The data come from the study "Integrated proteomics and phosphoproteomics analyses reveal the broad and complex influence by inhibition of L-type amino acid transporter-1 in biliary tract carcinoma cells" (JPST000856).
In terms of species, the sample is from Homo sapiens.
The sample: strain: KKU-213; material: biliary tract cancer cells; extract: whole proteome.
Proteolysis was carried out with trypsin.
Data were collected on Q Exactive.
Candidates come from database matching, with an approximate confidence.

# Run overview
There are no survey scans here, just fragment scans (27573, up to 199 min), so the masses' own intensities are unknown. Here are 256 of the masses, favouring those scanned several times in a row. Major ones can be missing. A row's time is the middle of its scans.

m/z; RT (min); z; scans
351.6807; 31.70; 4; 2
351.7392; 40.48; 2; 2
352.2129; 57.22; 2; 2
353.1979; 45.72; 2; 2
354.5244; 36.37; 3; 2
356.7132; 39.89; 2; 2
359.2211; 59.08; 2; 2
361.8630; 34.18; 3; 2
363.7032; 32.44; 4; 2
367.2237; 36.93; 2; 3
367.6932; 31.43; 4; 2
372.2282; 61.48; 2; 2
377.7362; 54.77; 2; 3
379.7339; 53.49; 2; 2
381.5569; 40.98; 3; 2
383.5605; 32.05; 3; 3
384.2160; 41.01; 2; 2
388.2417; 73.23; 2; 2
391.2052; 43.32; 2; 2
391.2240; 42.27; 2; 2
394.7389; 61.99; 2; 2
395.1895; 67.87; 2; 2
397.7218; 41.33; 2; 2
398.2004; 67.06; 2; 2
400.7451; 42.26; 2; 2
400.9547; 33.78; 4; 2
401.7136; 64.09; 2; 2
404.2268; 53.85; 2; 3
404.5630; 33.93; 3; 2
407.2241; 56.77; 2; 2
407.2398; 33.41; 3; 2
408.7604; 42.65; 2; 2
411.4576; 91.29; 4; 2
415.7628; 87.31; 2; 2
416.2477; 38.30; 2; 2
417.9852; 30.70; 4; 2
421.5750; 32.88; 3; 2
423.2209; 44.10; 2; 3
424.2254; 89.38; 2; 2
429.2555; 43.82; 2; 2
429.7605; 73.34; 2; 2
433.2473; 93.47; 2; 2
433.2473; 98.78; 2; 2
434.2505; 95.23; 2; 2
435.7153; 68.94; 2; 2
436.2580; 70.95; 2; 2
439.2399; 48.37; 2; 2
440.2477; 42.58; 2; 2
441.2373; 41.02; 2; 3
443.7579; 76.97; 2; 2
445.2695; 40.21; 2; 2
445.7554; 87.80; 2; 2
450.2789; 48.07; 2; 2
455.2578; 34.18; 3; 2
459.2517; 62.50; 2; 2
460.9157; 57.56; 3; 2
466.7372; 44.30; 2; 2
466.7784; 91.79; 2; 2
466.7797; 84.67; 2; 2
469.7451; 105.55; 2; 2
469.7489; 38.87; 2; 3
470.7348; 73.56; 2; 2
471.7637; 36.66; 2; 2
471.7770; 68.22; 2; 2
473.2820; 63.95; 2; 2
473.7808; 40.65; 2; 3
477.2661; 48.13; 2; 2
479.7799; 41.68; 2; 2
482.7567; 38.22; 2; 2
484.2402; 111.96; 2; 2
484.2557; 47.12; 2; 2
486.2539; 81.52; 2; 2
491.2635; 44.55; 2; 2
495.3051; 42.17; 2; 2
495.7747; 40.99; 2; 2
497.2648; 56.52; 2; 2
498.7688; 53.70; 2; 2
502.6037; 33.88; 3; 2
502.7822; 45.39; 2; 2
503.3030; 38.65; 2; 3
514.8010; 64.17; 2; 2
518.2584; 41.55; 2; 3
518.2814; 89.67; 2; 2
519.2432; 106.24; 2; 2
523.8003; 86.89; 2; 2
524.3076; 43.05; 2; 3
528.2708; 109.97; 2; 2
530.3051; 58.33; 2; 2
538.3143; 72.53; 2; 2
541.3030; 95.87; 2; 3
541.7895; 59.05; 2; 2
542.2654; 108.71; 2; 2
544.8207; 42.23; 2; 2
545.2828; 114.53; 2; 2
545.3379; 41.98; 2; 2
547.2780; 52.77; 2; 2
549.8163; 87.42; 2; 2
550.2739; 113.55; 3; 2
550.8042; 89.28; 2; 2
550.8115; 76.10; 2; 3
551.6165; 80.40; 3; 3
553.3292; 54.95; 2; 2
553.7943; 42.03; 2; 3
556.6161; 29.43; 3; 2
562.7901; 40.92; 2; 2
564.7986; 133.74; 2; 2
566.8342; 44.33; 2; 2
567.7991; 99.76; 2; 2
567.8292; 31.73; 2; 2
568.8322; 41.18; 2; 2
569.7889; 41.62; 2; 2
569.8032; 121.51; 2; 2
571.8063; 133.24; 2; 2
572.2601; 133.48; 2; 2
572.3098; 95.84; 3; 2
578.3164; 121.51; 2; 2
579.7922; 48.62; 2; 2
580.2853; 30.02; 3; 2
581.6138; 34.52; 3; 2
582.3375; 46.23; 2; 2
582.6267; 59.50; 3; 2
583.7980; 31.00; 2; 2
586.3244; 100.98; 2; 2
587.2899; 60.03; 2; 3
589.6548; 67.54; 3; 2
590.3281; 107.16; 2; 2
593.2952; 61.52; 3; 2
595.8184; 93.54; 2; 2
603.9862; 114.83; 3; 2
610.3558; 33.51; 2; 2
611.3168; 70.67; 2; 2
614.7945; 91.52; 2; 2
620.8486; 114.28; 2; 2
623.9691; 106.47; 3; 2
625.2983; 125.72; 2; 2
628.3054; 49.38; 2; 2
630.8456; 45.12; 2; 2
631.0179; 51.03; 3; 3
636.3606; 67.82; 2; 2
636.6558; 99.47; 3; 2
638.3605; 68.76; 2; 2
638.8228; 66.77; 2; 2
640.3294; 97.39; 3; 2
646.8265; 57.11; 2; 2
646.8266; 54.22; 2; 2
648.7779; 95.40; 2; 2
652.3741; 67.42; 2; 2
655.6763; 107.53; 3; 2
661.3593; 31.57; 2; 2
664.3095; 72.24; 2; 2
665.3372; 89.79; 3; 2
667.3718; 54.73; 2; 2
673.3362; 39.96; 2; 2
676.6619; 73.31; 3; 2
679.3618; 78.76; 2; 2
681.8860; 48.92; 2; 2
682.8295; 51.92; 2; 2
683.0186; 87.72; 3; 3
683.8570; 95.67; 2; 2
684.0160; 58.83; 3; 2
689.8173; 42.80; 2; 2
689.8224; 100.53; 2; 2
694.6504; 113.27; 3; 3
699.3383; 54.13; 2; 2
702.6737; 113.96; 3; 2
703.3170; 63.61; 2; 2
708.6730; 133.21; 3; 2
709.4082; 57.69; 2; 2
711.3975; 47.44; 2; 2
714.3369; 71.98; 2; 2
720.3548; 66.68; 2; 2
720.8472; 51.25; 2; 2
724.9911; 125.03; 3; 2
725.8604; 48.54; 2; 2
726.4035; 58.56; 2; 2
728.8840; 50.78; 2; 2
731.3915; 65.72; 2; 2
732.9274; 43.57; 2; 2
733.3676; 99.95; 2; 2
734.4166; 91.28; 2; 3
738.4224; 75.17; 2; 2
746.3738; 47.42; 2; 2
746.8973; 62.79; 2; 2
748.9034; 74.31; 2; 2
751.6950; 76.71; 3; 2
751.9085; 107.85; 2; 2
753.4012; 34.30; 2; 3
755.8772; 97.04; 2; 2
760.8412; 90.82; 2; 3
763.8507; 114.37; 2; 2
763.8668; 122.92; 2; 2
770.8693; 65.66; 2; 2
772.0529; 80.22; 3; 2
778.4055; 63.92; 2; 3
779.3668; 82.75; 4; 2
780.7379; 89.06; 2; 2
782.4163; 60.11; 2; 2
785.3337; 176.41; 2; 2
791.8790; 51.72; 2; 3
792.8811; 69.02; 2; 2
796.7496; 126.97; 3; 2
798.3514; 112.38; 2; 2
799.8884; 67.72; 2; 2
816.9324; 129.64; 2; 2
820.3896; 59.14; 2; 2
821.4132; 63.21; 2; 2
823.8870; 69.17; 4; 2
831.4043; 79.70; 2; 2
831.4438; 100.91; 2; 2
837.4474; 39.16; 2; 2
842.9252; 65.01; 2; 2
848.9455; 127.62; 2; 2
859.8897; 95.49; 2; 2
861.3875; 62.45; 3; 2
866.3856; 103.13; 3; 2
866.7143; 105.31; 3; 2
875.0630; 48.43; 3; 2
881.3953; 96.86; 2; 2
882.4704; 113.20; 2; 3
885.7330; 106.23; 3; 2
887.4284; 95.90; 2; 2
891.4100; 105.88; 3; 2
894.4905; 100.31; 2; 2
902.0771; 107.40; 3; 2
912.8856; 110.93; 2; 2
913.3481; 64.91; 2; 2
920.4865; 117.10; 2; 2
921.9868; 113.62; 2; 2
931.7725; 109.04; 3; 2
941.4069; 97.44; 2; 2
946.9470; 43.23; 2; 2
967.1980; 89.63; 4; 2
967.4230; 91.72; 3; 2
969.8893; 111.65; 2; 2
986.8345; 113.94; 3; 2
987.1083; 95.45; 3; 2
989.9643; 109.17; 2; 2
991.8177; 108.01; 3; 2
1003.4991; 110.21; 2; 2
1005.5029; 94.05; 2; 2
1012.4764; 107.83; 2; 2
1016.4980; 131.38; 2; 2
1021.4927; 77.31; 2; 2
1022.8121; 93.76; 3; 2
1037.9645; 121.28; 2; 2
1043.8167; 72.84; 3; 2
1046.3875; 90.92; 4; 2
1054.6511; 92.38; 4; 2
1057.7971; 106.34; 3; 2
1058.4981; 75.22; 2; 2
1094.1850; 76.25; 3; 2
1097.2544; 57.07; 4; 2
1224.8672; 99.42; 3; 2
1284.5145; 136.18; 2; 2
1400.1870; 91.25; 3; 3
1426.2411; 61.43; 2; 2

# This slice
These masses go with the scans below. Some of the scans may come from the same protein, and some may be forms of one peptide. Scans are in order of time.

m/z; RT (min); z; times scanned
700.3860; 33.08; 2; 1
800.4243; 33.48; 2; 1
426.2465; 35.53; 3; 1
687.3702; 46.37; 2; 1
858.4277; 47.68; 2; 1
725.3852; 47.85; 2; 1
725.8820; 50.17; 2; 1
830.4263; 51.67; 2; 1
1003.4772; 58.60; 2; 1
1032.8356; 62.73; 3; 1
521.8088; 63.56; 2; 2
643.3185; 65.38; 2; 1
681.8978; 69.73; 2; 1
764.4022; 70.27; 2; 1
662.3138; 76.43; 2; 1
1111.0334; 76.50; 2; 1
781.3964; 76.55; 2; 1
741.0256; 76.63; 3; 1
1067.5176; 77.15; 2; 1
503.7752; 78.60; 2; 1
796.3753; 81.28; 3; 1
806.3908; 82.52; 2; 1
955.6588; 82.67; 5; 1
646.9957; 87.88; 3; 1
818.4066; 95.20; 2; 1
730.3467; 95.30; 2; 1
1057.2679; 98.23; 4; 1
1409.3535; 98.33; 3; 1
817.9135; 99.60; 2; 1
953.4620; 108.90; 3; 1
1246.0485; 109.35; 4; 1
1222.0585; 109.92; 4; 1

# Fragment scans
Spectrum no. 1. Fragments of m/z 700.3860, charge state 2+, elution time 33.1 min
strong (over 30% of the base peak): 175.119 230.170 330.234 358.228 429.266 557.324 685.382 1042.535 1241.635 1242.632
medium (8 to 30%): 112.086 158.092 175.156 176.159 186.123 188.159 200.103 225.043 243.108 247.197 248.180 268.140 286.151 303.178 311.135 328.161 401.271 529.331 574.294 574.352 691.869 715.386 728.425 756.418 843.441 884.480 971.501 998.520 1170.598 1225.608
Fragment annotation:
mz,ion
175.119,y1
303.178,y2
715.386,y6
843.441,y7
971.501,y8
1042.535,y9
358.228,b1
429.266,b2
557.324,b3
685.382,b4
756.418,b5
884.480,b6
998.520,b7
158.092,y1-NH3
286.151,y2-NH3
330.234,a1
401.271,a2
529.331,a3
728.425,a5
691.869,precursor-NH3²⁺
200.103,internal AQ
243.108,internal QN
328.161,internal AQQ
112.086,immonium R-NH3
230.170,whole tag
Top hit: [TMT6plex]-QAQQAQNVQR
Conf.: firm, 99%
Other possibilities: none
Source protein: Suppressor of SWI4 1 homolog (PPAN, Q9NQ55)

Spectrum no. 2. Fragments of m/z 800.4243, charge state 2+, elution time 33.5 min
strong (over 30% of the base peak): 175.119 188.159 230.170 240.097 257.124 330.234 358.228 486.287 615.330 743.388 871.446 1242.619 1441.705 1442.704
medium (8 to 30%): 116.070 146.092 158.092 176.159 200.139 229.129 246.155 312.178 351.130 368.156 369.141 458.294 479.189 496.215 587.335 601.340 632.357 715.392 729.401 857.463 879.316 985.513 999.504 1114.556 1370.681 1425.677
Fragment annotation:
mz,ion
175.119,y1
246.155,y2
601.340,y5
729.401,y6
857.463,y7
985.513,y8
1114.556,y9
1242.619,y10
358.228,b1
486.287,b2
615.330,b3
743.388,b4
871.446,b5
999.504,b6
158.092,y1-NH3
229.129,y2-NH3
330.234,a1
458.294,a2
587.335,a3
715.392,a4
257.124,internal QQ
230.170,whole tag
Top hit: [TMT6plex]-QQEQQQQQVAR
Conf.: firm, 99%
Other possibilities: none
Source protein: Golgi integral membrane protein 4 (GOLIM4, O00461)

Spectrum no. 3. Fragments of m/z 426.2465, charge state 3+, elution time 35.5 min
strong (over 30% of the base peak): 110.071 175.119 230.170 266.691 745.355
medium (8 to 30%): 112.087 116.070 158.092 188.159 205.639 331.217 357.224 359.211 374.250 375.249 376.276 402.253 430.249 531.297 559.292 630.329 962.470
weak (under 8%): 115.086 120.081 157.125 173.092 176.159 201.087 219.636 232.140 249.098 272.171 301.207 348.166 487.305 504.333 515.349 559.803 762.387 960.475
Fragment annotation:
mz,ion
175.119,y1
266.691,y2²⁺
359.211,b1
430.249,b2
559.292,b3
630.329,b4
745.355,b5
158.092,y1-NH3
515.349,y2-NH3
331.217,a1
402.253,a2
531.297,a3
173.092,internal AE-CO
201.087,internal AE
112.087,immonium R-NH3
230.170,whole tag
Top hit: [TMT6plex]-EAEADK[TMT6plex]R
Conf.: firm, 99%
Other possibilities: none
Source protein: Laminin subunit alpha-3 (LAMA3, Q16787)

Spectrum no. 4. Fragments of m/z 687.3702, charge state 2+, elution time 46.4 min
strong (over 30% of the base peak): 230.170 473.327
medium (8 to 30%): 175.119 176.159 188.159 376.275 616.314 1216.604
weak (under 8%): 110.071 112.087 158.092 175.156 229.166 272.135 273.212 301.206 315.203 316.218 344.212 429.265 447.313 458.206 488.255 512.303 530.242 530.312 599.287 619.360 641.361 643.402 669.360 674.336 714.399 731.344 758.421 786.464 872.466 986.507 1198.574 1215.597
Fragment annotation:
mz,ion
175.119,y1
616.314,y5
731.344,y6
301.206,b1
429.265,b2
530.312,b3
643.402,b4
758.421,b5
872.466,b6
986.507,b7
158.092,y1-NH3
272.135,y2-NH3
599.287,y5-NH3
512.303,b3-H2O
273.212,a1
112.087,immonium R-NH3
230.170,whole tag
Top hit: [TMT6plex]-AQTLN[Deamidated]NNVNR
Conf.: firm, 99%
Other possibilities: none
Source protein: Laminin subunit alpha-3 (LAMA3, Q16787)

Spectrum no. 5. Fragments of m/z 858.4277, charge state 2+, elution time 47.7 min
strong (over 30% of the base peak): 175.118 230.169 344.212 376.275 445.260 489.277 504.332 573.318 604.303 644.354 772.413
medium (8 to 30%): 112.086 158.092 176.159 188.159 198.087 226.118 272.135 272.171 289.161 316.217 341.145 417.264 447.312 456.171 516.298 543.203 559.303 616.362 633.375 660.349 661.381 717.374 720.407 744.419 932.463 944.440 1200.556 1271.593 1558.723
Fragment annotation:
mz,ion
175.118,y1
289.161,y3
489.277,y5
604.303,y6
944.440,y9
1200.556,y12
1271.593,y13
344.212,b1
445.260,b2
516.298,b3
573.318,b4
644.354,b5
772.413,b6
158.092,y1-NH3
272.135,y3-NH3
316.217,a1
417.264,a2
616.362,a5
744.419,a6
226.118,internal QP
341.145,internal PQD
456.171,internal PQDD
543.203,internal PQDDS
112.086,immonium R-NH3
230.169,whole tag
Top hit: [TMT6plex]-NTAGAQPQDDSIGGR
Conf.: firm, 99%
Other possibilities: none
Source protein: E3 ubiquitin-protein ligase TRIP12 (TRIP12, Q14669)

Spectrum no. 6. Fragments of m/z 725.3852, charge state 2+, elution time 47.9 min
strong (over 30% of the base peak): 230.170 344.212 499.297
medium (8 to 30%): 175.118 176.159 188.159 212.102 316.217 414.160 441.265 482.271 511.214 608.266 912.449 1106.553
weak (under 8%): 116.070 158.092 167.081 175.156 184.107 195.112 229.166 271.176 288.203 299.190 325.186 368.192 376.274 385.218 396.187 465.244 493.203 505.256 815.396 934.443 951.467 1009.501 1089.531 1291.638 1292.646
Fragment annotation:
mz,ion
175.118,y1
288.203,y2
499.297,y4
815.396,y7
912.449,y8
1009.501,y9
505.256,y9²⁺
1106.553,y10
344.212,b1
441.265,b2
951.467,b7
158.092,y1-NH3
271.176,y2-NH3
385.218,y3-NH3
482.271,y4-NH3
1089.531,y10-NH3
934.443,b7-NH3
316.217,a1
184.107,internal PN-CO
195.112,internal PP
212.102,internal PN
325.186,internal PNL
396.187,internal PPNS
414.160,internal PNSD
511.214,internal PPNSD
608.266,internal PPPNSD
230.170,whole tag
Top hit: [TMT6plex]-NPPPNSDPNLR
Conf.: firm, 99%
Other possibilities: none
Source protein: Far upstream element-binding protein 3 (FUBP3, Q96I24)

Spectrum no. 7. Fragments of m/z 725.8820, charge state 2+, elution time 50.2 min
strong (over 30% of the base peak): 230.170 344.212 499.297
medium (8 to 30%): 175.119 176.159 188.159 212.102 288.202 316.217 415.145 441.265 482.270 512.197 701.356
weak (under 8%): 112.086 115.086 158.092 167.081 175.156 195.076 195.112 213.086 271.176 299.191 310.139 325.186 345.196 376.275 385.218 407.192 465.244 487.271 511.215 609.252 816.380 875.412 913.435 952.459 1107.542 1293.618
Against scan 6, this peptide measures about 0.99 Da heavier. The peaks in common include scan 6's b1, b2, y1, y2 and y4. Shifted by that mass: scan 6's b7 to 952.459, y7 to 816.380, y8 to 913.435, y10 to 1107.542.
Fragment annotation:
mz,ion
175.119,y1
288.202,y2
499.297,y4
701.356,y6
816.380,y7
913.435,y8
1107.542,y10
344.212,b1
441.265,b2
952.459,b7
158.092,y1-NH3
271.176,y2-NH3
385.218,y3-NH3
482.270,y4-NH3
316.217,a1
195.112,internal PP
212.102,internal PN
213.086,internal PN[Deamidated]
310.139,internal PPN[Deamidated]
325.186,internal PNL
407.192,internal PPPN[Deamidated]
415.145,internal PN[Deamidated]SD
512.197,internal PPN[Deamidated]SD
609.252,internal PPPN[Deamidated]SD
112.086,immonium R-NH3
230.170,whole tag
Top hit: [TMT6plex]-NPPPN[Deamidated]SDPNLR
Conf.: good, 90%
Other possibilities: none
Source protein: Far upstream element-binding protein 3 (FUBP3, Q96I24)

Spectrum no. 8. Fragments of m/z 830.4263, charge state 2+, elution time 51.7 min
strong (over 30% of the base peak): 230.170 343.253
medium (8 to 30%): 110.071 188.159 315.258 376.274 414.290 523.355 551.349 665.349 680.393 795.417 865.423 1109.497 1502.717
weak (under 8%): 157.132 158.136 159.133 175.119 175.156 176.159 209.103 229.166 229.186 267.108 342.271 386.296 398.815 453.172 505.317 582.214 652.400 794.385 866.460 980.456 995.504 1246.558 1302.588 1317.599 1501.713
Fragment annotation:
mz,ion
376.274,y1
505.317,y2
665.349,y3
794.385,y4
865.423,y5
980.456,y6
1109.497,y7
1246.558,y8
1317.599,y9
343.253,b1
414.290,b2
551.349,b3
680.393,b4
795.417,b5
866.460,b6
995.504,b7
315.258,a1
386.296,a2
523.355,a3
652.400,a4
209.103,internal AH
267.108,internal HE
453.172,internal AHED
110.071,immonium H
230.170,whole tag
Top hit: [TMT6plex]-LAHEDAEC[Carbamidomethyl]EK[TMT6plex]
Conf.: firm, 99%
Other possibilities: none
Source protein: ATP-binding cassette sub-family F member 2 (ABCF2, Q9UG63)

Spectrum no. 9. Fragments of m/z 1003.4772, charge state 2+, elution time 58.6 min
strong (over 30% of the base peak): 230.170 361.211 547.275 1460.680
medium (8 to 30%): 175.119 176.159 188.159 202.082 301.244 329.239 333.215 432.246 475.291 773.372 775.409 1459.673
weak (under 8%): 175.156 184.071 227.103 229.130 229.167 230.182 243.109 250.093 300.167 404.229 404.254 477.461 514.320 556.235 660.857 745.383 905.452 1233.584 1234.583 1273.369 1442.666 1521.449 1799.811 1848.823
Fragment annotation:
mz,ion
175.119,y1
404.229,y4
775.409,y8
1233.584,y12
1459.673,y14
361.211,b1
432.246,b2
547.275,b3
773.372,b5
229.130,y2-NH3
300.167,y3-NH3
1442.666,y14-NH3
333.215,a1
404.254,a2
184.071,internal SN-H2O
202.082,internal SN
227.103,internal PE
243.109,internal NQ
556.235,internal PESNQ
230.170,whole tag
1234.583,y12 13C
Top hit: [TMT6plex]-MADPESNQEAVNSSAAR
Conf.: good, 90%
Other possibilities: none
Source protein: E3 ubiquitin-protein ligase TRIP12 (TRIP12, Q14669)

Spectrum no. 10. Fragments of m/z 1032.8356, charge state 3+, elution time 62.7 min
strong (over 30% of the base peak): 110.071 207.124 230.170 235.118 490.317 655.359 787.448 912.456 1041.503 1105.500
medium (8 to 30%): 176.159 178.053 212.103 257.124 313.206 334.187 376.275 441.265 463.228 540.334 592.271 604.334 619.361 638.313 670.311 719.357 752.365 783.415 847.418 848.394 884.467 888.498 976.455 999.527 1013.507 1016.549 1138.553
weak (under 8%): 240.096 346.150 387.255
Fragment annotation:
mz,ion
376.275,y1
490.317,y2
619.361,y3
787.448,y5
888.498,y6
1016.549,y7
604.334,b3
719.357,b4
847.418,b5
976.455,b6
1105.500,b7
670.311,b9²⁺
999.527,y7-NH3
441.265,b2-CH4SO
540.334,b3-CH4SO
655.359,b4-CH4SO
783.415,b5-CH4SO
912.456,b6-CH4SO
1041.503,b7-CH4SO
1138.553,b8-CH4SO
334.187,internal PHV
463.228,internal EPHV
592.271,internal PHVEE
110.071,immonium H
230.170,whole tag
Top hit: [TMT6plex]-M[Oxidation]QVDQEEPHVEEQQQQTPAENK[TMT6plex]
Conf.: firm, 99%
Other possibilities: none
Source protein: Heat shock 70 kDa protein 4 (HSPA4, P34932)

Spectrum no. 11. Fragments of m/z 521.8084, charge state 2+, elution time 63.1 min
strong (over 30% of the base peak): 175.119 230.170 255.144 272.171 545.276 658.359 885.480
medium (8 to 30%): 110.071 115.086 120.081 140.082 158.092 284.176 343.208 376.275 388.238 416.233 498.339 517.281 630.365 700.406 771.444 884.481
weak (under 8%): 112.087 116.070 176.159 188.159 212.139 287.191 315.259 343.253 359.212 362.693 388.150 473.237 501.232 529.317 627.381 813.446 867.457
Fragment annotation:
mz,ion
175.119,y1
272.171,y2
498.339,y4
627.381,y5
287.191,b1
416.233,b2
545.276,b3
658.359,b4
771.444,b5
158.092,y1-NH3
255.144,y2-NH3
388.238,a2
517.281,a3
630.365,a4
112.087,immonium R-NH3
230.170,whole tag
Top hit: [TMT6plex]-GEEIIPR
Conf.: tentative, 50%
Other possibilities: [TMT6plex]-GEELLPR, tentative, 50%
The sequence fits with Ile and with Leu.
Source protein: Huntingtin-interacting protein 1 (HIP1, O00291) (or a close relative)

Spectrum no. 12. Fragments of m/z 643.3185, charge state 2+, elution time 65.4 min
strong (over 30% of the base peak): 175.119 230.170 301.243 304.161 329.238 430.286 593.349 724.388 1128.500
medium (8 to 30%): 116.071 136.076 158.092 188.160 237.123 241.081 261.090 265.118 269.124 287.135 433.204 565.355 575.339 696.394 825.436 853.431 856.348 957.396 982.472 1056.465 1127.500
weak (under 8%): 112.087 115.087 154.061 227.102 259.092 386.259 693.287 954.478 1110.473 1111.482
Fragment annotation:
mz,ion
175.119,y1
304.161,y2
433.204,y3
693.287,y5
856.348,y6
957.396,y7
329.238,b1
430.286,b2
593.349,b3
724.388,b4
853.431,b5
982.472,b6
158.092,y1-NH3
287.135,y2-NH3
575.339,b3-H2O
301.243,a1
565.355,a3
696.394,a4
825.436,a5
954.478,a6
237.123,internal TY-CO
241.081,internal EE-H2O
259.092,internal EE
261.090,internal ME
265.118,internal TY
112.087,immonium R-NH3
136.076,immonium Y
230.170,whole tag
Top hit: [TMT6plex]-VTYMEEER
Conf.: firm, 99%
Other possibilities: none
Source protein: Heat shock 70 kDa protein 4 (HSPA4, P34932)

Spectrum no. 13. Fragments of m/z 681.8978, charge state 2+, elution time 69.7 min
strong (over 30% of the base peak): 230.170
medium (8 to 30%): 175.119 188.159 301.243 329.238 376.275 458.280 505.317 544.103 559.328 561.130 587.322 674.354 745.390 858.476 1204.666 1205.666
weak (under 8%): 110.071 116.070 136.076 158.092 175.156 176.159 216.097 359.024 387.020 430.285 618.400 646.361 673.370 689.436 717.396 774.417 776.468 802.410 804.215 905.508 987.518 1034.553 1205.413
Fragment annotation:
mz,ion
376.275,y1
505.317,y2
618.400,y3
689.436,y4
776.468,y5
905.508,y6
1034.553,y7
329.238,b1
458.280,b2
587.322,b3
674.354,b4
745.390,b5
858.476,b6
987.518,b7
301.243,a1
430.285,a2
559.328,a3
646.361,a4
717.396,a5
230.170,whole tag
Top hit: [TMT6plex]-VEESAIEK[TMT6plex]
Conf.: firm, 99%
Other possibilities: none
Source protein: RNA-binding protein 34 (RBM34, P42696)

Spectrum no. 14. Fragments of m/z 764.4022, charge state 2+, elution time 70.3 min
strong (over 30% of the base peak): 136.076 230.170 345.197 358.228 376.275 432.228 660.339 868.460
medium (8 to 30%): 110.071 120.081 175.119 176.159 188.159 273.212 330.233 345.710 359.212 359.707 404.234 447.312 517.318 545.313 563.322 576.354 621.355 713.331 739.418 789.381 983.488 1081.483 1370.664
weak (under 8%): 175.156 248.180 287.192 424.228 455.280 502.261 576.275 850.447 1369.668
Fragment annotation:
mz,ion
376.275,y1
447.312,y2
576.354,y3
739.418,y4
868.460,y5
983.488,y6
345.197,b1
432.228,b2
545.313,b3
660.339,b4
789.381,b5
1081.483,b7
850.447,y5-H2O
404.234,a2
517.318,a3
136.076,immonium Y
230.170,whole tag
Top hit: [TMT6plex]-DSLN[Deamidated]EYEAK[TMT6plex]
Conf.: firm, 99%
Other possibilities: none
Source protein: Laminin subunit alpha-3 (LAMA3, Q16787)

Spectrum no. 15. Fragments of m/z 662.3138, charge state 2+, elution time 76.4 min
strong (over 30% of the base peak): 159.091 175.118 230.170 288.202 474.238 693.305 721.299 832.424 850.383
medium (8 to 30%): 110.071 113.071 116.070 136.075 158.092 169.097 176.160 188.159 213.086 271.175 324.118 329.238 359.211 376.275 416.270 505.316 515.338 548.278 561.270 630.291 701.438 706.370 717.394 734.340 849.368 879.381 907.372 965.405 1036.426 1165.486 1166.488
Fragment annotation:
mz,ion
175.118,y1
288.202,y2
850.383,y6
965.405,y7
359.211,b1
474.238,b2
561.270,b3
721.299,b4
907.372,b5
1036.426,b6
158.092,y1-NH3
271.175,y2-NH3
693.305,a4
879.381,a5
159.091,immonium W
230.170,whole tag
Top hit: [TMT6plex]-EDSC[Carbamidomethyl]WELR
Conf.: firm, 99%
Other possibilities: none
Source protein: E3 ubiquitin-protein ligase UBR4 (UBR4, Q5T4S7)

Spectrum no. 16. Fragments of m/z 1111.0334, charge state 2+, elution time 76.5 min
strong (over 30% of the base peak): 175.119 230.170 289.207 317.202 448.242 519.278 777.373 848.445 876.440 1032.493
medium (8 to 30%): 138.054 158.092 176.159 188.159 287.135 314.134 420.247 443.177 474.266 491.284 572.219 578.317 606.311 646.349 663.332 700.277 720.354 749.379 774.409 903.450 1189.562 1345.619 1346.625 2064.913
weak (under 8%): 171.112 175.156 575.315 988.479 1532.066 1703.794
Fragment annotation:
mz,ion
175.119,y1
474.266,y4
575.315,y5
646.349,y6
774.409,y7
903.450,y8
1032.493,y9
1345.619,y12
317.202,b1
448.242,b2
519.278,b3
606.311,b4
663.332,b5
720.354,b6
777.373,b7
876.440,b8
1189.562,b11
158.092,y1-NH3
287.135,y2-NH3
289.207,a1
420.247,a2
491.284,a3
578.317,a4
749.379,a7
848.445,a8
171.112,internal GL
314.134,internal PTD
443.177,internal PTDE
572.219,internal PTDEE
700.277,internal PTDEEQ
230.170,whole tag
1346.625,y12 13C
Top hit: [TMT6plex]-SMASGGGVPTDEEQATGLER
Conf.: firm, 99%
Other possibilities: none
Source protein: Cytochrome c oxidase subunit 5B, mitochondrial (COX5B, P10606)

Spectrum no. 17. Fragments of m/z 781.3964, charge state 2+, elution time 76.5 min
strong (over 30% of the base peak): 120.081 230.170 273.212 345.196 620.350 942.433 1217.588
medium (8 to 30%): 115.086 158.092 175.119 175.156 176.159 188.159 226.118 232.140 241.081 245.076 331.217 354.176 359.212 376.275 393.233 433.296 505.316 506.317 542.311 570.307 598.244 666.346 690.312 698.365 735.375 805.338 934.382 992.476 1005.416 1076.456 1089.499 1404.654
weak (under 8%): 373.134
Fragment annotation:
mz,ion
175.119,y1
232.140,y2
620.350,y5
735.375,y6
992.476,y8
1217.588,y10
345.196,b1
570.307,b3
698.365,b4
942.433,b6
1089.499,b7
158.092,y1-NH3
542.311,a3
226.118,internal PQ
245.076,internal ED
354.176,internal PQQ
373.134,internal QED
598.244,internal PQQED
120.081,immonium F
230.170,whole tag
Top hit: [TMT6plex]-DPQQEDFLQGR
Conf.: firm, 99%
Other possibilities: none
Source protein: E3 ubiquitin-protein ligase UBR4 (UBR4, Q5T4S7)

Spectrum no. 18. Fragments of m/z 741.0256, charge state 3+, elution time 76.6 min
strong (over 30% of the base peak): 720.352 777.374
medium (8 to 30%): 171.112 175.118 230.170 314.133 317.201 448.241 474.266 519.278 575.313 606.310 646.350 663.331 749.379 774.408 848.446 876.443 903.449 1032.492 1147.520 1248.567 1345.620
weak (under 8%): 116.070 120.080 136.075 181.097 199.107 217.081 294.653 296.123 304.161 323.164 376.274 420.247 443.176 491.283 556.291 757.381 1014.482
Same neutral mass as scan 16, at another charge and at about the same time. The peaks in common include scan 16's y1, y4, y5, y6, y7, y8, y9 and y12.
Fragment annotation:
mz,ion
175.118,y1
304.161,y2
474.266,y4
575.313,y5
646.350,y6
774.408,y7
903.449,y8
1032.492,y9
1147.520,y10
1248.567,y11
1345.620,y12
317.201,b1
448.241,b2
519.278,b3
606.310,b4
663.331,b5
720.352,b6
777.374,b7
876.443,b8
757.381,y7-NH3
1014.482,y9-H2O
420.247,a2
491.283,a3
749.379,a7
848.446,a8
171.112,internal GL
181.097,internal PT-H2O
199.107,internal PT
217.081,internal TD
296.123,internal PTD-H2O
314.133,internal PTD
443.176,internal PTDE
230.170,whole tag
Top hit: [TMT6plex]-SMASGGGVPTDEEQATGLER
Conf.: firm, 99%
Other possibilities: none
Source protein: Cytochrome c oxidase subunit 5B, mitochondrial (COX5B, P10606)

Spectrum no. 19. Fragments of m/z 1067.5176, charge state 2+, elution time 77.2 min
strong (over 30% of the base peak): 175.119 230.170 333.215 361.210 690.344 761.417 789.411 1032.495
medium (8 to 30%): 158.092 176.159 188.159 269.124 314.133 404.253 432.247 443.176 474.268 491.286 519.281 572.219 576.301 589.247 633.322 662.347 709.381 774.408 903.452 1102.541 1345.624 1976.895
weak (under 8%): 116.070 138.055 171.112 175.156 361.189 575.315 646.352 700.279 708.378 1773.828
Against scan 16, the neutral mass is about 87.03 Da lighter. Recurring here: scan 16's y1, y4, y5, y6, y7, y8, y9 and y12. Shifted by that mass: that scan's b2 to 361.210 (b1 here), b3 to 432.247 (b2 here), b4 to 519.281 (b3 here), b5 to 576.301 (b4 here), b6 to 633.322 (b5 here).
Fragment annotation:
mz,ion
175.119,y1
474.268,y4
575.315,y5
646.352,y6
774.408,y7
903.452,y8
1032.495,y9
1345.624,y12
1773.828,y18
361.210,b1
432.247,b2
519.281,b3
576.301,b4
633.322,b5
690.344,b6
789.411,b7
1102.541,b10
158.092,y1-NH3
333.215,a1
404.253,a2
491.286,a3
662.347,a6
761.417,a7
171.112,internal GL
314.133,internal PTD
443.176,internal PTDE
572.219,internal PTDEE
700.279,internal PTDEEQ
230.170,whole tag
Top hit: [TMT6plex]-MASGGGVPTDEEQATGLER
Conf.: firm, 99%
Other possibilities: none
Source protein: Cytochrome c oxidase subunit 5B, mitochondrial (COX5B, P10606)

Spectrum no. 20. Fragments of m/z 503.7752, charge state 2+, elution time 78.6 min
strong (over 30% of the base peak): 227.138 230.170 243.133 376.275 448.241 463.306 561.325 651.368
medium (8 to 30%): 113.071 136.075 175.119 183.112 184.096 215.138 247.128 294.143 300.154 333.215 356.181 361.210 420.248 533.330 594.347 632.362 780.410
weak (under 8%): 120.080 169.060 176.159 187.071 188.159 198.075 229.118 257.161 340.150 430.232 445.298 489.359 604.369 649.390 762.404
Fragment annotation:
mz,ion
376.275,y1
463.306,y2
594.347,y3
651.368,y4
780.410,y5
227.138,b2
356.181,b3
445.298,y2-H2O
762.404,y5-H2O
169.060,internal EG-H2O
187.071,internal EG
215.138,internal LE-CO
243.133,internal LE
300.154,internal LEG
230.170,whole tag
Top hit: [Acetyl]-ALEGMSK[TMT6plex]
Conf.: firm, 99%
Other possibilities: none
Source protein: RNA-binding protein 34 (RBM34, P42696)

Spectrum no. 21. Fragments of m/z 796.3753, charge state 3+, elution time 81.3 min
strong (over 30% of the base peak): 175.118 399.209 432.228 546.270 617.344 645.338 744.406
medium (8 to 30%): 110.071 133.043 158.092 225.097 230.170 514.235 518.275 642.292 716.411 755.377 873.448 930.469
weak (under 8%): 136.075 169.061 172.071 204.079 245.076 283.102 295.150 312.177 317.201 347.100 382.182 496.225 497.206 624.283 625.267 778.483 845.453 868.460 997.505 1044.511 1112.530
Fragment annotation:
mz,ion
175.118,y1
312.177,y2
399.209,y3
514.235,y4
642.292,y5
755.377,y6
868.460,y7
997.505,y8
1112.530,y9
317.201,b1
432.228,b2
546.270,b3
645.338,b4
744.406,b5
873.448,b6
930.469,b7
1044.511,b8
158.092,y1-NH3
295.150,y2-NH3
382.182,y3-NH3
496.225,y4-H2O
497.206,y4-NH3
624.283,y5-H2O
625.267,y5-NH3
518.275,a3
617.344,a4
716.411,a5
845.453,a6
172.071,internal GN
225.097,internal SH
245.076,internal DE
347.100,internal C[Carbamidomethyl]AD
110.071,immonium H
133.043,immonium C(cam)
230.170,whole tag
Top hit: [TMT6plex]-SDNVVEGNC[Carbamidomethyl]ADELLQN[Deamidated]SHR
Conf.: firm, 99%
Other possibilities: none
Source protein: Glutamyl-tRNA(Gln) amidotransferase subunit C, mitochondrial (GATC, O43716)

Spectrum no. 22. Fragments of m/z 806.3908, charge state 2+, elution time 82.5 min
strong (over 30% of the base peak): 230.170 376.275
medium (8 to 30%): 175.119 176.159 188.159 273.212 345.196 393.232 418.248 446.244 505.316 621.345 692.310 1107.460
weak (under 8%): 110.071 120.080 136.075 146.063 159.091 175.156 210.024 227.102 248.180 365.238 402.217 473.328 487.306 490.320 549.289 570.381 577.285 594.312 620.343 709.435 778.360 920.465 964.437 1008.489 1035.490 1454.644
Fragment annotation:
mz,ion
376.275,y1
505.316,y2
620.343,y3
920.465,y5
1035.490,y6
345.196,b1
446.244,b2
577.285,b3
692.310,b4
1107.460,b7
487.306,y2-H2O
418.248,a2
549.289,a3
159.091,immonium W
230.170,whole tag
Top hit: [TMT6plex]-DTMDNWDEK[TMT6plex]
Conf.: firm, 99%
Other possibilities: none
Source protein: Zinc finger CCCH domain-containing protein 15 (ZC3H15, Q8WU90)

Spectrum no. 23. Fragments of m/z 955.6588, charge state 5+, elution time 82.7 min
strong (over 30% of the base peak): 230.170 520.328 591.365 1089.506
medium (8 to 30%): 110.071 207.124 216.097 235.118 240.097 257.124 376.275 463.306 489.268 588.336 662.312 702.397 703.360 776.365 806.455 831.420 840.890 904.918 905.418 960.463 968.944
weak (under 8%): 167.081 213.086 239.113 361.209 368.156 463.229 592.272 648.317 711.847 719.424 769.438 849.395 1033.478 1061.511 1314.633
Fragment annotation:
mz,ion
376.275,y1
463.306,y2
520.328,y3
591.365,y4
719.424,y5
806.455,y6
361.209,b1
489.268,b2
588.336,b3
703.360,b4
831.420,b5
960.463,b6
1089.506,b7
662.312,b9²⁺
711.847,b10²⁺
776.365,b11²⁺
840.890,b12²⁺
904.918,b13²⁺
968.944,b14²⁺
702.397,y5-NH3
1061.511,a7
207.124,internal PH-CO
216.097,internal SQ
235.118,internal PH
257.124,internal QQ
463.229,internal EPHV
592.272,internal PHVEE
769.438,internal PAENK[TMT6plex]
110.071,immonium H
230.170,whole tag
905.418,b13²⁺ 13C
Top hit: [TMT6plex]-MQVDQEEPHVEEQQQQTPAENK[TMT6plex]AESEEMETSQAGSK[TMT6plex]
Conf.: firm, 99%
Other possibilities: none
Source protein: Heat shock 70 kDa protein 4 (HSPA4, P34932)

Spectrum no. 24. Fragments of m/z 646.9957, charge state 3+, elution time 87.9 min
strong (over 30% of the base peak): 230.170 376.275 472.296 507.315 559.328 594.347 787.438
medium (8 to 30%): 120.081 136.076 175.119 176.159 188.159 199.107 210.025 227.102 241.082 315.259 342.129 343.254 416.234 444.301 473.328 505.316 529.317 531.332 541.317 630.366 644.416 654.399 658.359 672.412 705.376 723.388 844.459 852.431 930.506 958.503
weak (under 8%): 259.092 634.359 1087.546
Fragment annotation:
mz,ion
376.275,y1
507.315,y2
594.347,y3
723.388,y4
852.431,y5
343.254,b1
472.296,b2
559.328,b3
672.412,b4
787.438,b5
844.459,b6
958.503,b7
1087.546,b8
705.376,y4-H2O
541.317,b3-H2O
654.399,b4-H2O
315.259,a1
444.301,a2
531.332,a3
644.416,a4
930.506,a7
241.082,internal EE-H2O
259.092,internal EE
230.170,whole tag
Top hit: [TMT6plex]-LESIDGNEEESMK[TMT6plex]
Conf.: firm, 99%
Other possibilities: none
Source protein: Gem-associated protein 5 (GEMIN5, Q8TEQ6)

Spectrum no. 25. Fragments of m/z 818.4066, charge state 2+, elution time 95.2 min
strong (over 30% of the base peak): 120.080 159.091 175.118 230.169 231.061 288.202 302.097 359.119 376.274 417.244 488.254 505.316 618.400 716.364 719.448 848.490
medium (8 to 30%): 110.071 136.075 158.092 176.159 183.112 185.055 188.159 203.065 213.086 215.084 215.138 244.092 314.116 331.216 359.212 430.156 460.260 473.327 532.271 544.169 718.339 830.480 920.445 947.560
Fragment annotation:
mz,ion
175.118,y1
288.202,y2
417.244,y3
532.271,y4
920.445,y7
359.212,b1
488.254,b2
716.364,b4
158.092,y1-NH3
331.216,a1
460.260,a2
159.091,immonium W
230.169,whole tag
Top hit: [TMT6plex]-EELDWTTN[Deamidated]ELR
Conf.: tentative, 50%
Other possibilities: [TMT6plex]-EEIDWTTN[Deamidated]ELR, tentative, 50%
The sequence fits with Ile and with Leu.
Source protein: Syntaxin-10 (STX10, O60499) (or a close relative)

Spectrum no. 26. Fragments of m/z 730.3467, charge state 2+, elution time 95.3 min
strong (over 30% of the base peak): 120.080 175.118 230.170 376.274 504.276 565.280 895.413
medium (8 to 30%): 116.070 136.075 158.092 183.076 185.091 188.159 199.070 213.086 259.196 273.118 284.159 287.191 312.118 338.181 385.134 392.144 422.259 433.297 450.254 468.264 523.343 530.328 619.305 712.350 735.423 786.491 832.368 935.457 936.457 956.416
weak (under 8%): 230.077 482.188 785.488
Fragment annotation:
mz,ion
175.118,y1
504.276,y4
619.305,y5
895.413,y7
287.191,b1
450.254,b2
565.280,b3
712.350,b4
956.416,b6
158.092,y1-NH3
273.118,y2-NH3
259.196,a1
422.259,a2
392.144,internal N[Deamidated]FE
120.080,immonium F
136.075,immonium Y
230.170,whole tag
Top hit: [TMT6plex]-GYN[Deamidated]FEDLTDR
Conf.: firm, 99%
Other possibilities: none
Source protein: WD repeat-containing protein 26 (WDR26, Q9H7D7)

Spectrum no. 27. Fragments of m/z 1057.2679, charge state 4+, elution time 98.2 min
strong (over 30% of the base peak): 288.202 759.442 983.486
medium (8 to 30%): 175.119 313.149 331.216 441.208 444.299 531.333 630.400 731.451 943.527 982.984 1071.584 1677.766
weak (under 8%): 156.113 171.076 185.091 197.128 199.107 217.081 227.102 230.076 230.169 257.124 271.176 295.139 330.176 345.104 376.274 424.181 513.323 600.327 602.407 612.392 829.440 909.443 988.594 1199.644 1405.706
Fragment annotation:
mz,ion
175.119,y1
288.202,y2
829.440,y7
982.984,y17²⁺
331.216,b1
444.299,b2
531.333,b3
630.400,b4
759.442,b5
943.527,b7
1071.584,b8
1199.644,b9
271.176,y2-NH3
1405.706,y12-NH3
513.323,b3-H2O
612.392,b4-H2O
602.407,a4
731.451,a5
185.091,internal PS
199.107,internal EP-CO
217.081,internal DT
227.102,internal EP
257.124,internal QQ
295.139,internal PSQ-H2O
313.149,internal PSQ
441.208,internal PSQQ
230.169,whole tag
983.486,y17²⁺ 13C
Top hit: [TMT6plex]-TLSVEPSQQLDTASTEETDPETSQPEPNRPSELDLR
Conf.: good, 90%
Other possibilities: none
Source protein: Gem-associated protein 5 (GEMIN5, Q8TEQ6)

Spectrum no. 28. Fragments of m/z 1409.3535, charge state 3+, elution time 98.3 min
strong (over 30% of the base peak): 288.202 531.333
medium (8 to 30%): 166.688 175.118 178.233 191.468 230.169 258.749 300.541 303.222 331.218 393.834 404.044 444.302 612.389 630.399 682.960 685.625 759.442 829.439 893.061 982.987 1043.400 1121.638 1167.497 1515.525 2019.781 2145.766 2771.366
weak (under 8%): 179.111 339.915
The same neutral mass as scan 27, at another charge and at about the same time. The peaks in common include that scan's b2, b3, b4, b5, y1, y2, y7 and y17²⁺.
Fragment annotation:
mz,ion
175.118,y1
288.202,y2
829.439,y7
982.987,y17²⁺
331.218,b1
444.302,b2
531.333,b3
630.399,b4
759.442,b5
612.389,b4-H2O
303.222,a1
230.169,whole tag
Top hit: [TMT6plex]-TLSVEPSQQLDTASTEETDPETSQPEPNRPSELDLR
Conf.: good, 90%
Other possibilities: none
Source protein: Gem-associated protein 5 (GEMIN5, Q8TEQ6)

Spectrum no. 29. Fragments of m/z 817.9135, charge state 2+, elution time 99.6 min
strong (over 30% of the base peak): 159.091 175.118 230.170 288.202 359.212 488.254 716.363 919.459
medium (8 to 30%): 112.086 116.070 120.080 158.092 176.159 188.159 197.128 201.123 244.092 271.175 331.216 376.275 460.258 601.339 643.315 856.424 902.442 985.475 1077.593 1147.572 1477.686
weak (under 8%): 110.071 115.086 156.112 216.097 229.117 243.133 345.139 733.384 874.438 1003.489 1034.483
Fragment annotation:
mz,ion
175.118,y1
288.202,y2
733.384,y6
919.459,y7
1034.483,y8
1147.572,y9
359.212,b1
488.254,b2
601.339,b3
716.363,b4
902.442,b5
1003.489,b6
158.092,y1-NH3
271.175,y2-NH3
985.475,b6-H2O
331.216,a1
460.258,a2
201.123,internal LD-CO
216.097,internal TN
229.117,internal LD
243.133,internal EL
244.092,internal NE
345.139,internal TNE
112.086,immonium R-NH3
159.091,immonium W
230.170,whole tag
Top hit: [TMT6plex]-EELDWTTNELR
Conf.: good, 85%
Other possibilities: [TMT6plex]-EEIDWTTNELR, speculative, 10%
The sequence fits with Ile and with Leu.
Source protein: Syntaxin-10 (STX10, O60499) (or a close relative)

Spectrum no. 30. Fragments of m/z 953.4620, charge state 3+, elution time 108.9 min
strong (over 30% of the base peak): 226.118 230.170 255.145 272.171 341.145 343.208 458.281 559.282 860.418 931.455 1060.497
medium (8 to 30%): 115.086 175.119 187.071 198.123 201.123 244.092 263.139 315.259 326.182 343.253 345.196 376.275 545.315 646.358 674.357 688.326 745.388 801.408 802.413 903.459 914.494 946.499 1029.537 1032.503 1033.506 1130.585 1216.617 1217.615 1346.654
Fragment annotation:
mz,ion
175.119,y1
272.171,y2
343.208,y3
559.282,y5
688.326,y6
801.408,y7
914.494,y8
1216.617,y11
343.253,b1
458.281,b2
545.315,b3
674.357,b4
745.388,b5
860.418,b6
931.455,b7
1060.497,b8
255.145,y2-NH3
326.182,y3-NH3
315.259,a1
646.358,a4
903.459,a7
1032.503,a8
187.071,internal AD
198.123,internal PQ-CO
226.118,internal PQ
244.092,internal QD
341.145,internal PQD
230.170,whole tag
802.413,y7 13C
1217.615,y11 13C
Top hit: [TMT6plex]-LDSEADAEPQDLESTNLLESEAPR
Conf.: firm, 99%
Other possibilities: none
Source protein: E3 ubiquitin-protein ligase TRIM47 (TRIM47, Q96LD4)

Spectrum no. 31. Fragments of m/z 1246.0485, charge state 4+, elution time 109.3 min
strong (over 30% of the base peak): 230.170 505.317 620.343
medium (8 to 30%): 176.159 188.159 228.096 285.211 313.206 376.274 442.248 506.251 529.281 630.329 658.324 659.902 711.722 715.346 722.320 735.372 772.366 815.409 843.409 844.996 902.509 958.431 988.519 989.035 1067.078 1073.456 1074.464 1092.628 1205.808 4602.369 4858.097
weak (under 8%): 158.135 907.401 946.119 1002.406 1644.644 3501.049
Fragment annotation:
mz,ion
376.274,y1
505.317,y2
620.343,y3
735.372,y4
1092.628,y5
659.902,y7²⁺
844.996,y10²⁺
902.509,y11²⁺
506.251,b2
722.320,b4
907.401,b7
442.248,b2-CH4SO
529.281,b3-CH4SO
658.324,b4-CH4SO
715.346,b5-CH4SO
772.366,b6-CH4SO
843.409,b7-CH4SO
958.431,b8-CH4SO
1073.456,b9-CH4SO
230.170,whole tag
1074.464,b9-CH4SO 13C
Top hit: [TMT6plex]-M[Oxidation]ESEGGADDS[Phospho]AEEGDLLDDDDNEDRGDDQLELIK[TMT6plex]DDEK[TMT6plex]
Conf.: good, 90%
Other possibilities: none
Source protein: Heterogeneous nuclear ribonucleoproteins C1/C2 (HNRNPC, P07910)

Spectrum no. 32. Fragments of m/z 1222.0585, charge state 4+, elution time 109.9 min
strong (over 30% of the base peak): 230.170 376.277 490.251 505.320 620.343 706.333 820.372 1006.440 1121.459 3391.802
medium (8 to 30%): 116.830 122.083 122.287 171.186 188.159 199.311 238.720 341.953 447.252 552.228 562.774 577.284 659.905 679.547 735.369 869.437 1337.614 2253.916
Against scan 31, the neutral mass is about 95.96 Da lighter. The peaks in common include scan 31's y1, y2, y3, y4 and y7²⁺.
Fragment annotation:
mz,ion
376.277,y1
505.320,y2
620.343,y3
735.369,y4
659.905,y7²⁺
490.251,b2
577.284,b3
706.333,b4
820.372,b6
1006.440,b8
1121.459,b9
230.170,whole tag
Top hit: [TMT6plex]-MESEGGADDSAEEGDLLDDDDNEDRGDDQLELIK[TMT6plex]DDEK[TMT6plex]
Conf.: good, 90%
Other possibilities: none
Source protein: Heterogeneous nuclear ribonucleoproteins C1/C2 (HNRNPC, P07910)

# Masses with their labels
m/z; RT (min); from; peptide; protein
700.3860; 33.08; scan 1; [TMT6plex]-QAQQAQNVQR; PPAN
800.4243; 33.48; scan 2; [TMT6plex]-QQEQQQQQVAR; GOLIM4
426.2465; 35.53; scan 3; [TMT6plex]-EAEADK[TMT6plex]R; LAMA3
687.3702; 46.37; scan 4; [TMT6plex]-AQTLN[Deamidated]NNVNR; LAMA3
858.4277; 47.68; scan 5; [TMT6plex]-NTAGAQPQDDSIGGR; TRIP12
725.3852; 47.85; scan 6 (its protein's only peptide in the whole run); [TMT6plex]-NPPPNSDPNLR; FUBP3 (rests on one peptide)
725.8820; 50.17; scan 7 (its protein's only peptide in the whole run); [TMT6plex]-NPPPN[Deamidated]SDPNLR; FUBP3 (rests on one peptide)
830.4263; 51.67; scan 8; [TMT6plex]-LAHEDAEC[Carbamidomethyl]EK[TMT6plex]; ABCF2
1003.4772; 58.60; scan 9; [TMT6plex]-MADPESNQEAVNSSAAR; TRIP12
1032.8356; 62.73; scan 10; [TMT6plex]-M[Oxidation]QVDQEEPHVEEQQQQTPAENK[TMT6plex]; HSPA4
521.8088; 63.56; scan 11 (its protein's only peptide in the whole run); [TMT6plex]-GEEIIPR (I or L uncertain); HIP1 (or a close relative) (rests on one peptide)
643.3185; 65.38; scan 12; [TMT6plex]-VTYMEEER; HSPA4
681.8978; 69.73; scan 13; [TMT6plex]-VEESAIEK[TMT6plex]; RBM34
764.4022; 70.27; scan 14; [TMT6plex]-DSLN[Deamidated]EYEAK[TMT6plex]; LAMA3
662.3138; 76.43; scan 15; [TMT6plex]-EDSC[Carbamidomethyl]WELR; UBR4
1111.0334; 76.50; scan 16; [TMT6plex]-SMASGGGVPTDEEQATGLER; COX5B
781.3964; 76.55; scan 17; [TMT6plex]-DPQQEDFLQGR; UBR4
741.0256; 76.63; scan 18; [TMT6plex]-SMASGGGVPTDEEQATGLER; COX5B
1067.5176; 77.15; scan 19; [TMT6plex]-MASGGGVPTDEEQATGLER; COX5B
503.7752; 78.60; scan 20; [Acetyl]-ALEGMSK[TMT6plex]; RBM34
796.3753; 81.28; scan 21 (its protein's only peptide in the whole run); [TMT6plex]-SDNVVEGNC[Carbamidomethyl]ADELLQN[Deamidated]SHR; GATC (rests on one peptide)
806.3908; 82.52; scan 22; [TMT6plex]-DTMDNWDEK[TMT6plex]; ZC3H15
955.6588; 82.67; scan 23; [TMT6plex]-MQVDQEEPHVEEQQQQTPAENK[TMT6plex]AESEEMETSQAGSK[TMT6plex]; HSPA4
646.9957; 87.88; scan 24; [TMT6plex]-LESIDGNEEESMK[TMT6plex]; GEMIN5
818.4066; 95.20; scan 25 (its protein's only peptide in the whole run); [TMT6plex]-EELDWTTN[Deamidated]ELR (I or L uncertain); STX10 (or a close relative) (rests on one peptide)
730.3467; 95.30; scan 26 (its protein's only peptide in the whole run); [TMT6plex]-GYN[Deamidated]FEDLTDR; WDR26 (rests on one peptide)
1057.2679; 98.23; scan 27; [TMT6plex]-TLSVEPSQQLDTASTEETDPETSQPEPNRPSELDLR; GEMIN5
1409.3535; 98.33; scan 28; [TMT6plex]-TLSVEPSQQLDTASTEETDPETSQPEPNRPSELDLR; GEMIN5
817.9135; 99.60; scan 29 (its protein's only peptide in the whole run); [TMT6plex]-EELDWTTNELR; STX10 (or a close relative) (rests on one peptide)
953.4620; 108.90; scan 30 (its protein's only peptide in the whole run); [TMT6plex]-LDSEADAEPQDLESTNLLESEAPR; TRIM47 (rests on one peptide)
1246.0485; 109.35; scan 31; [TMT6plex]-M[Oxidation]ESEGGADDS[Phospho]AEEGDLLDDDDNEDRGDDQLELIK[TMT6plex]DDEK[TMT6plex]; HNRNPC
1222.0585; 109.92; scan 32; [TMT6plex]-MESEGGADDSAEEGDLLDDDDNEDRGDDQLELIK[TMT6plex]DDEK[TMT6plex]; HNRNPC

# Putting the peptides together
- Scans 3, 4 and 14: 3 peptides of Laminin subunit alpha-3 (LAMA3, Q16787). These scans cover residues 1916-1925, 1991-1997 and 2026-2034 of its 3333 residues.
- Scans 5 and 9: 2 peptides of E3 ubiquitin-protein ligase TRIP12 (TRIP12, Q14669). These scans cover residues 19-33 and 356-372 of its 1992 residues.
- Scans 10, 12 and 23: 3 peptides of Heat shock 70 kDa protein 4 (HSPA4, P34932). These scans cover residues 103-110 and 522-557 of its 840 residues.
- Scans 13 and 20: 2 peptides of RNA-binding protein 34 (RBM34, P42696). These scans cover residues 2-8 and 298-305 of its 430 residues.
- Scans 15 and 17: 2 peptides of E3 ubiquitin-protein ligase UBR4 (UBR4, Q5T4S7). These scans cover residues 3982-3989 and 4356-4366 of its 5183 residues.
- Scans 16, 18 and 19: 2 peptides of Cytochrome c oxidase subunit 5B, mitochondrial (COX5B, P10606). These scans cover residues 30-49 of its 129 residues.
- Scans 24, 27 and 28: 2 peptides of Gem-associated protein 5 (GEMIN5, Q8TEQ6). These scans cover residues 755-767 and 1309-1344 of its 1508 residues.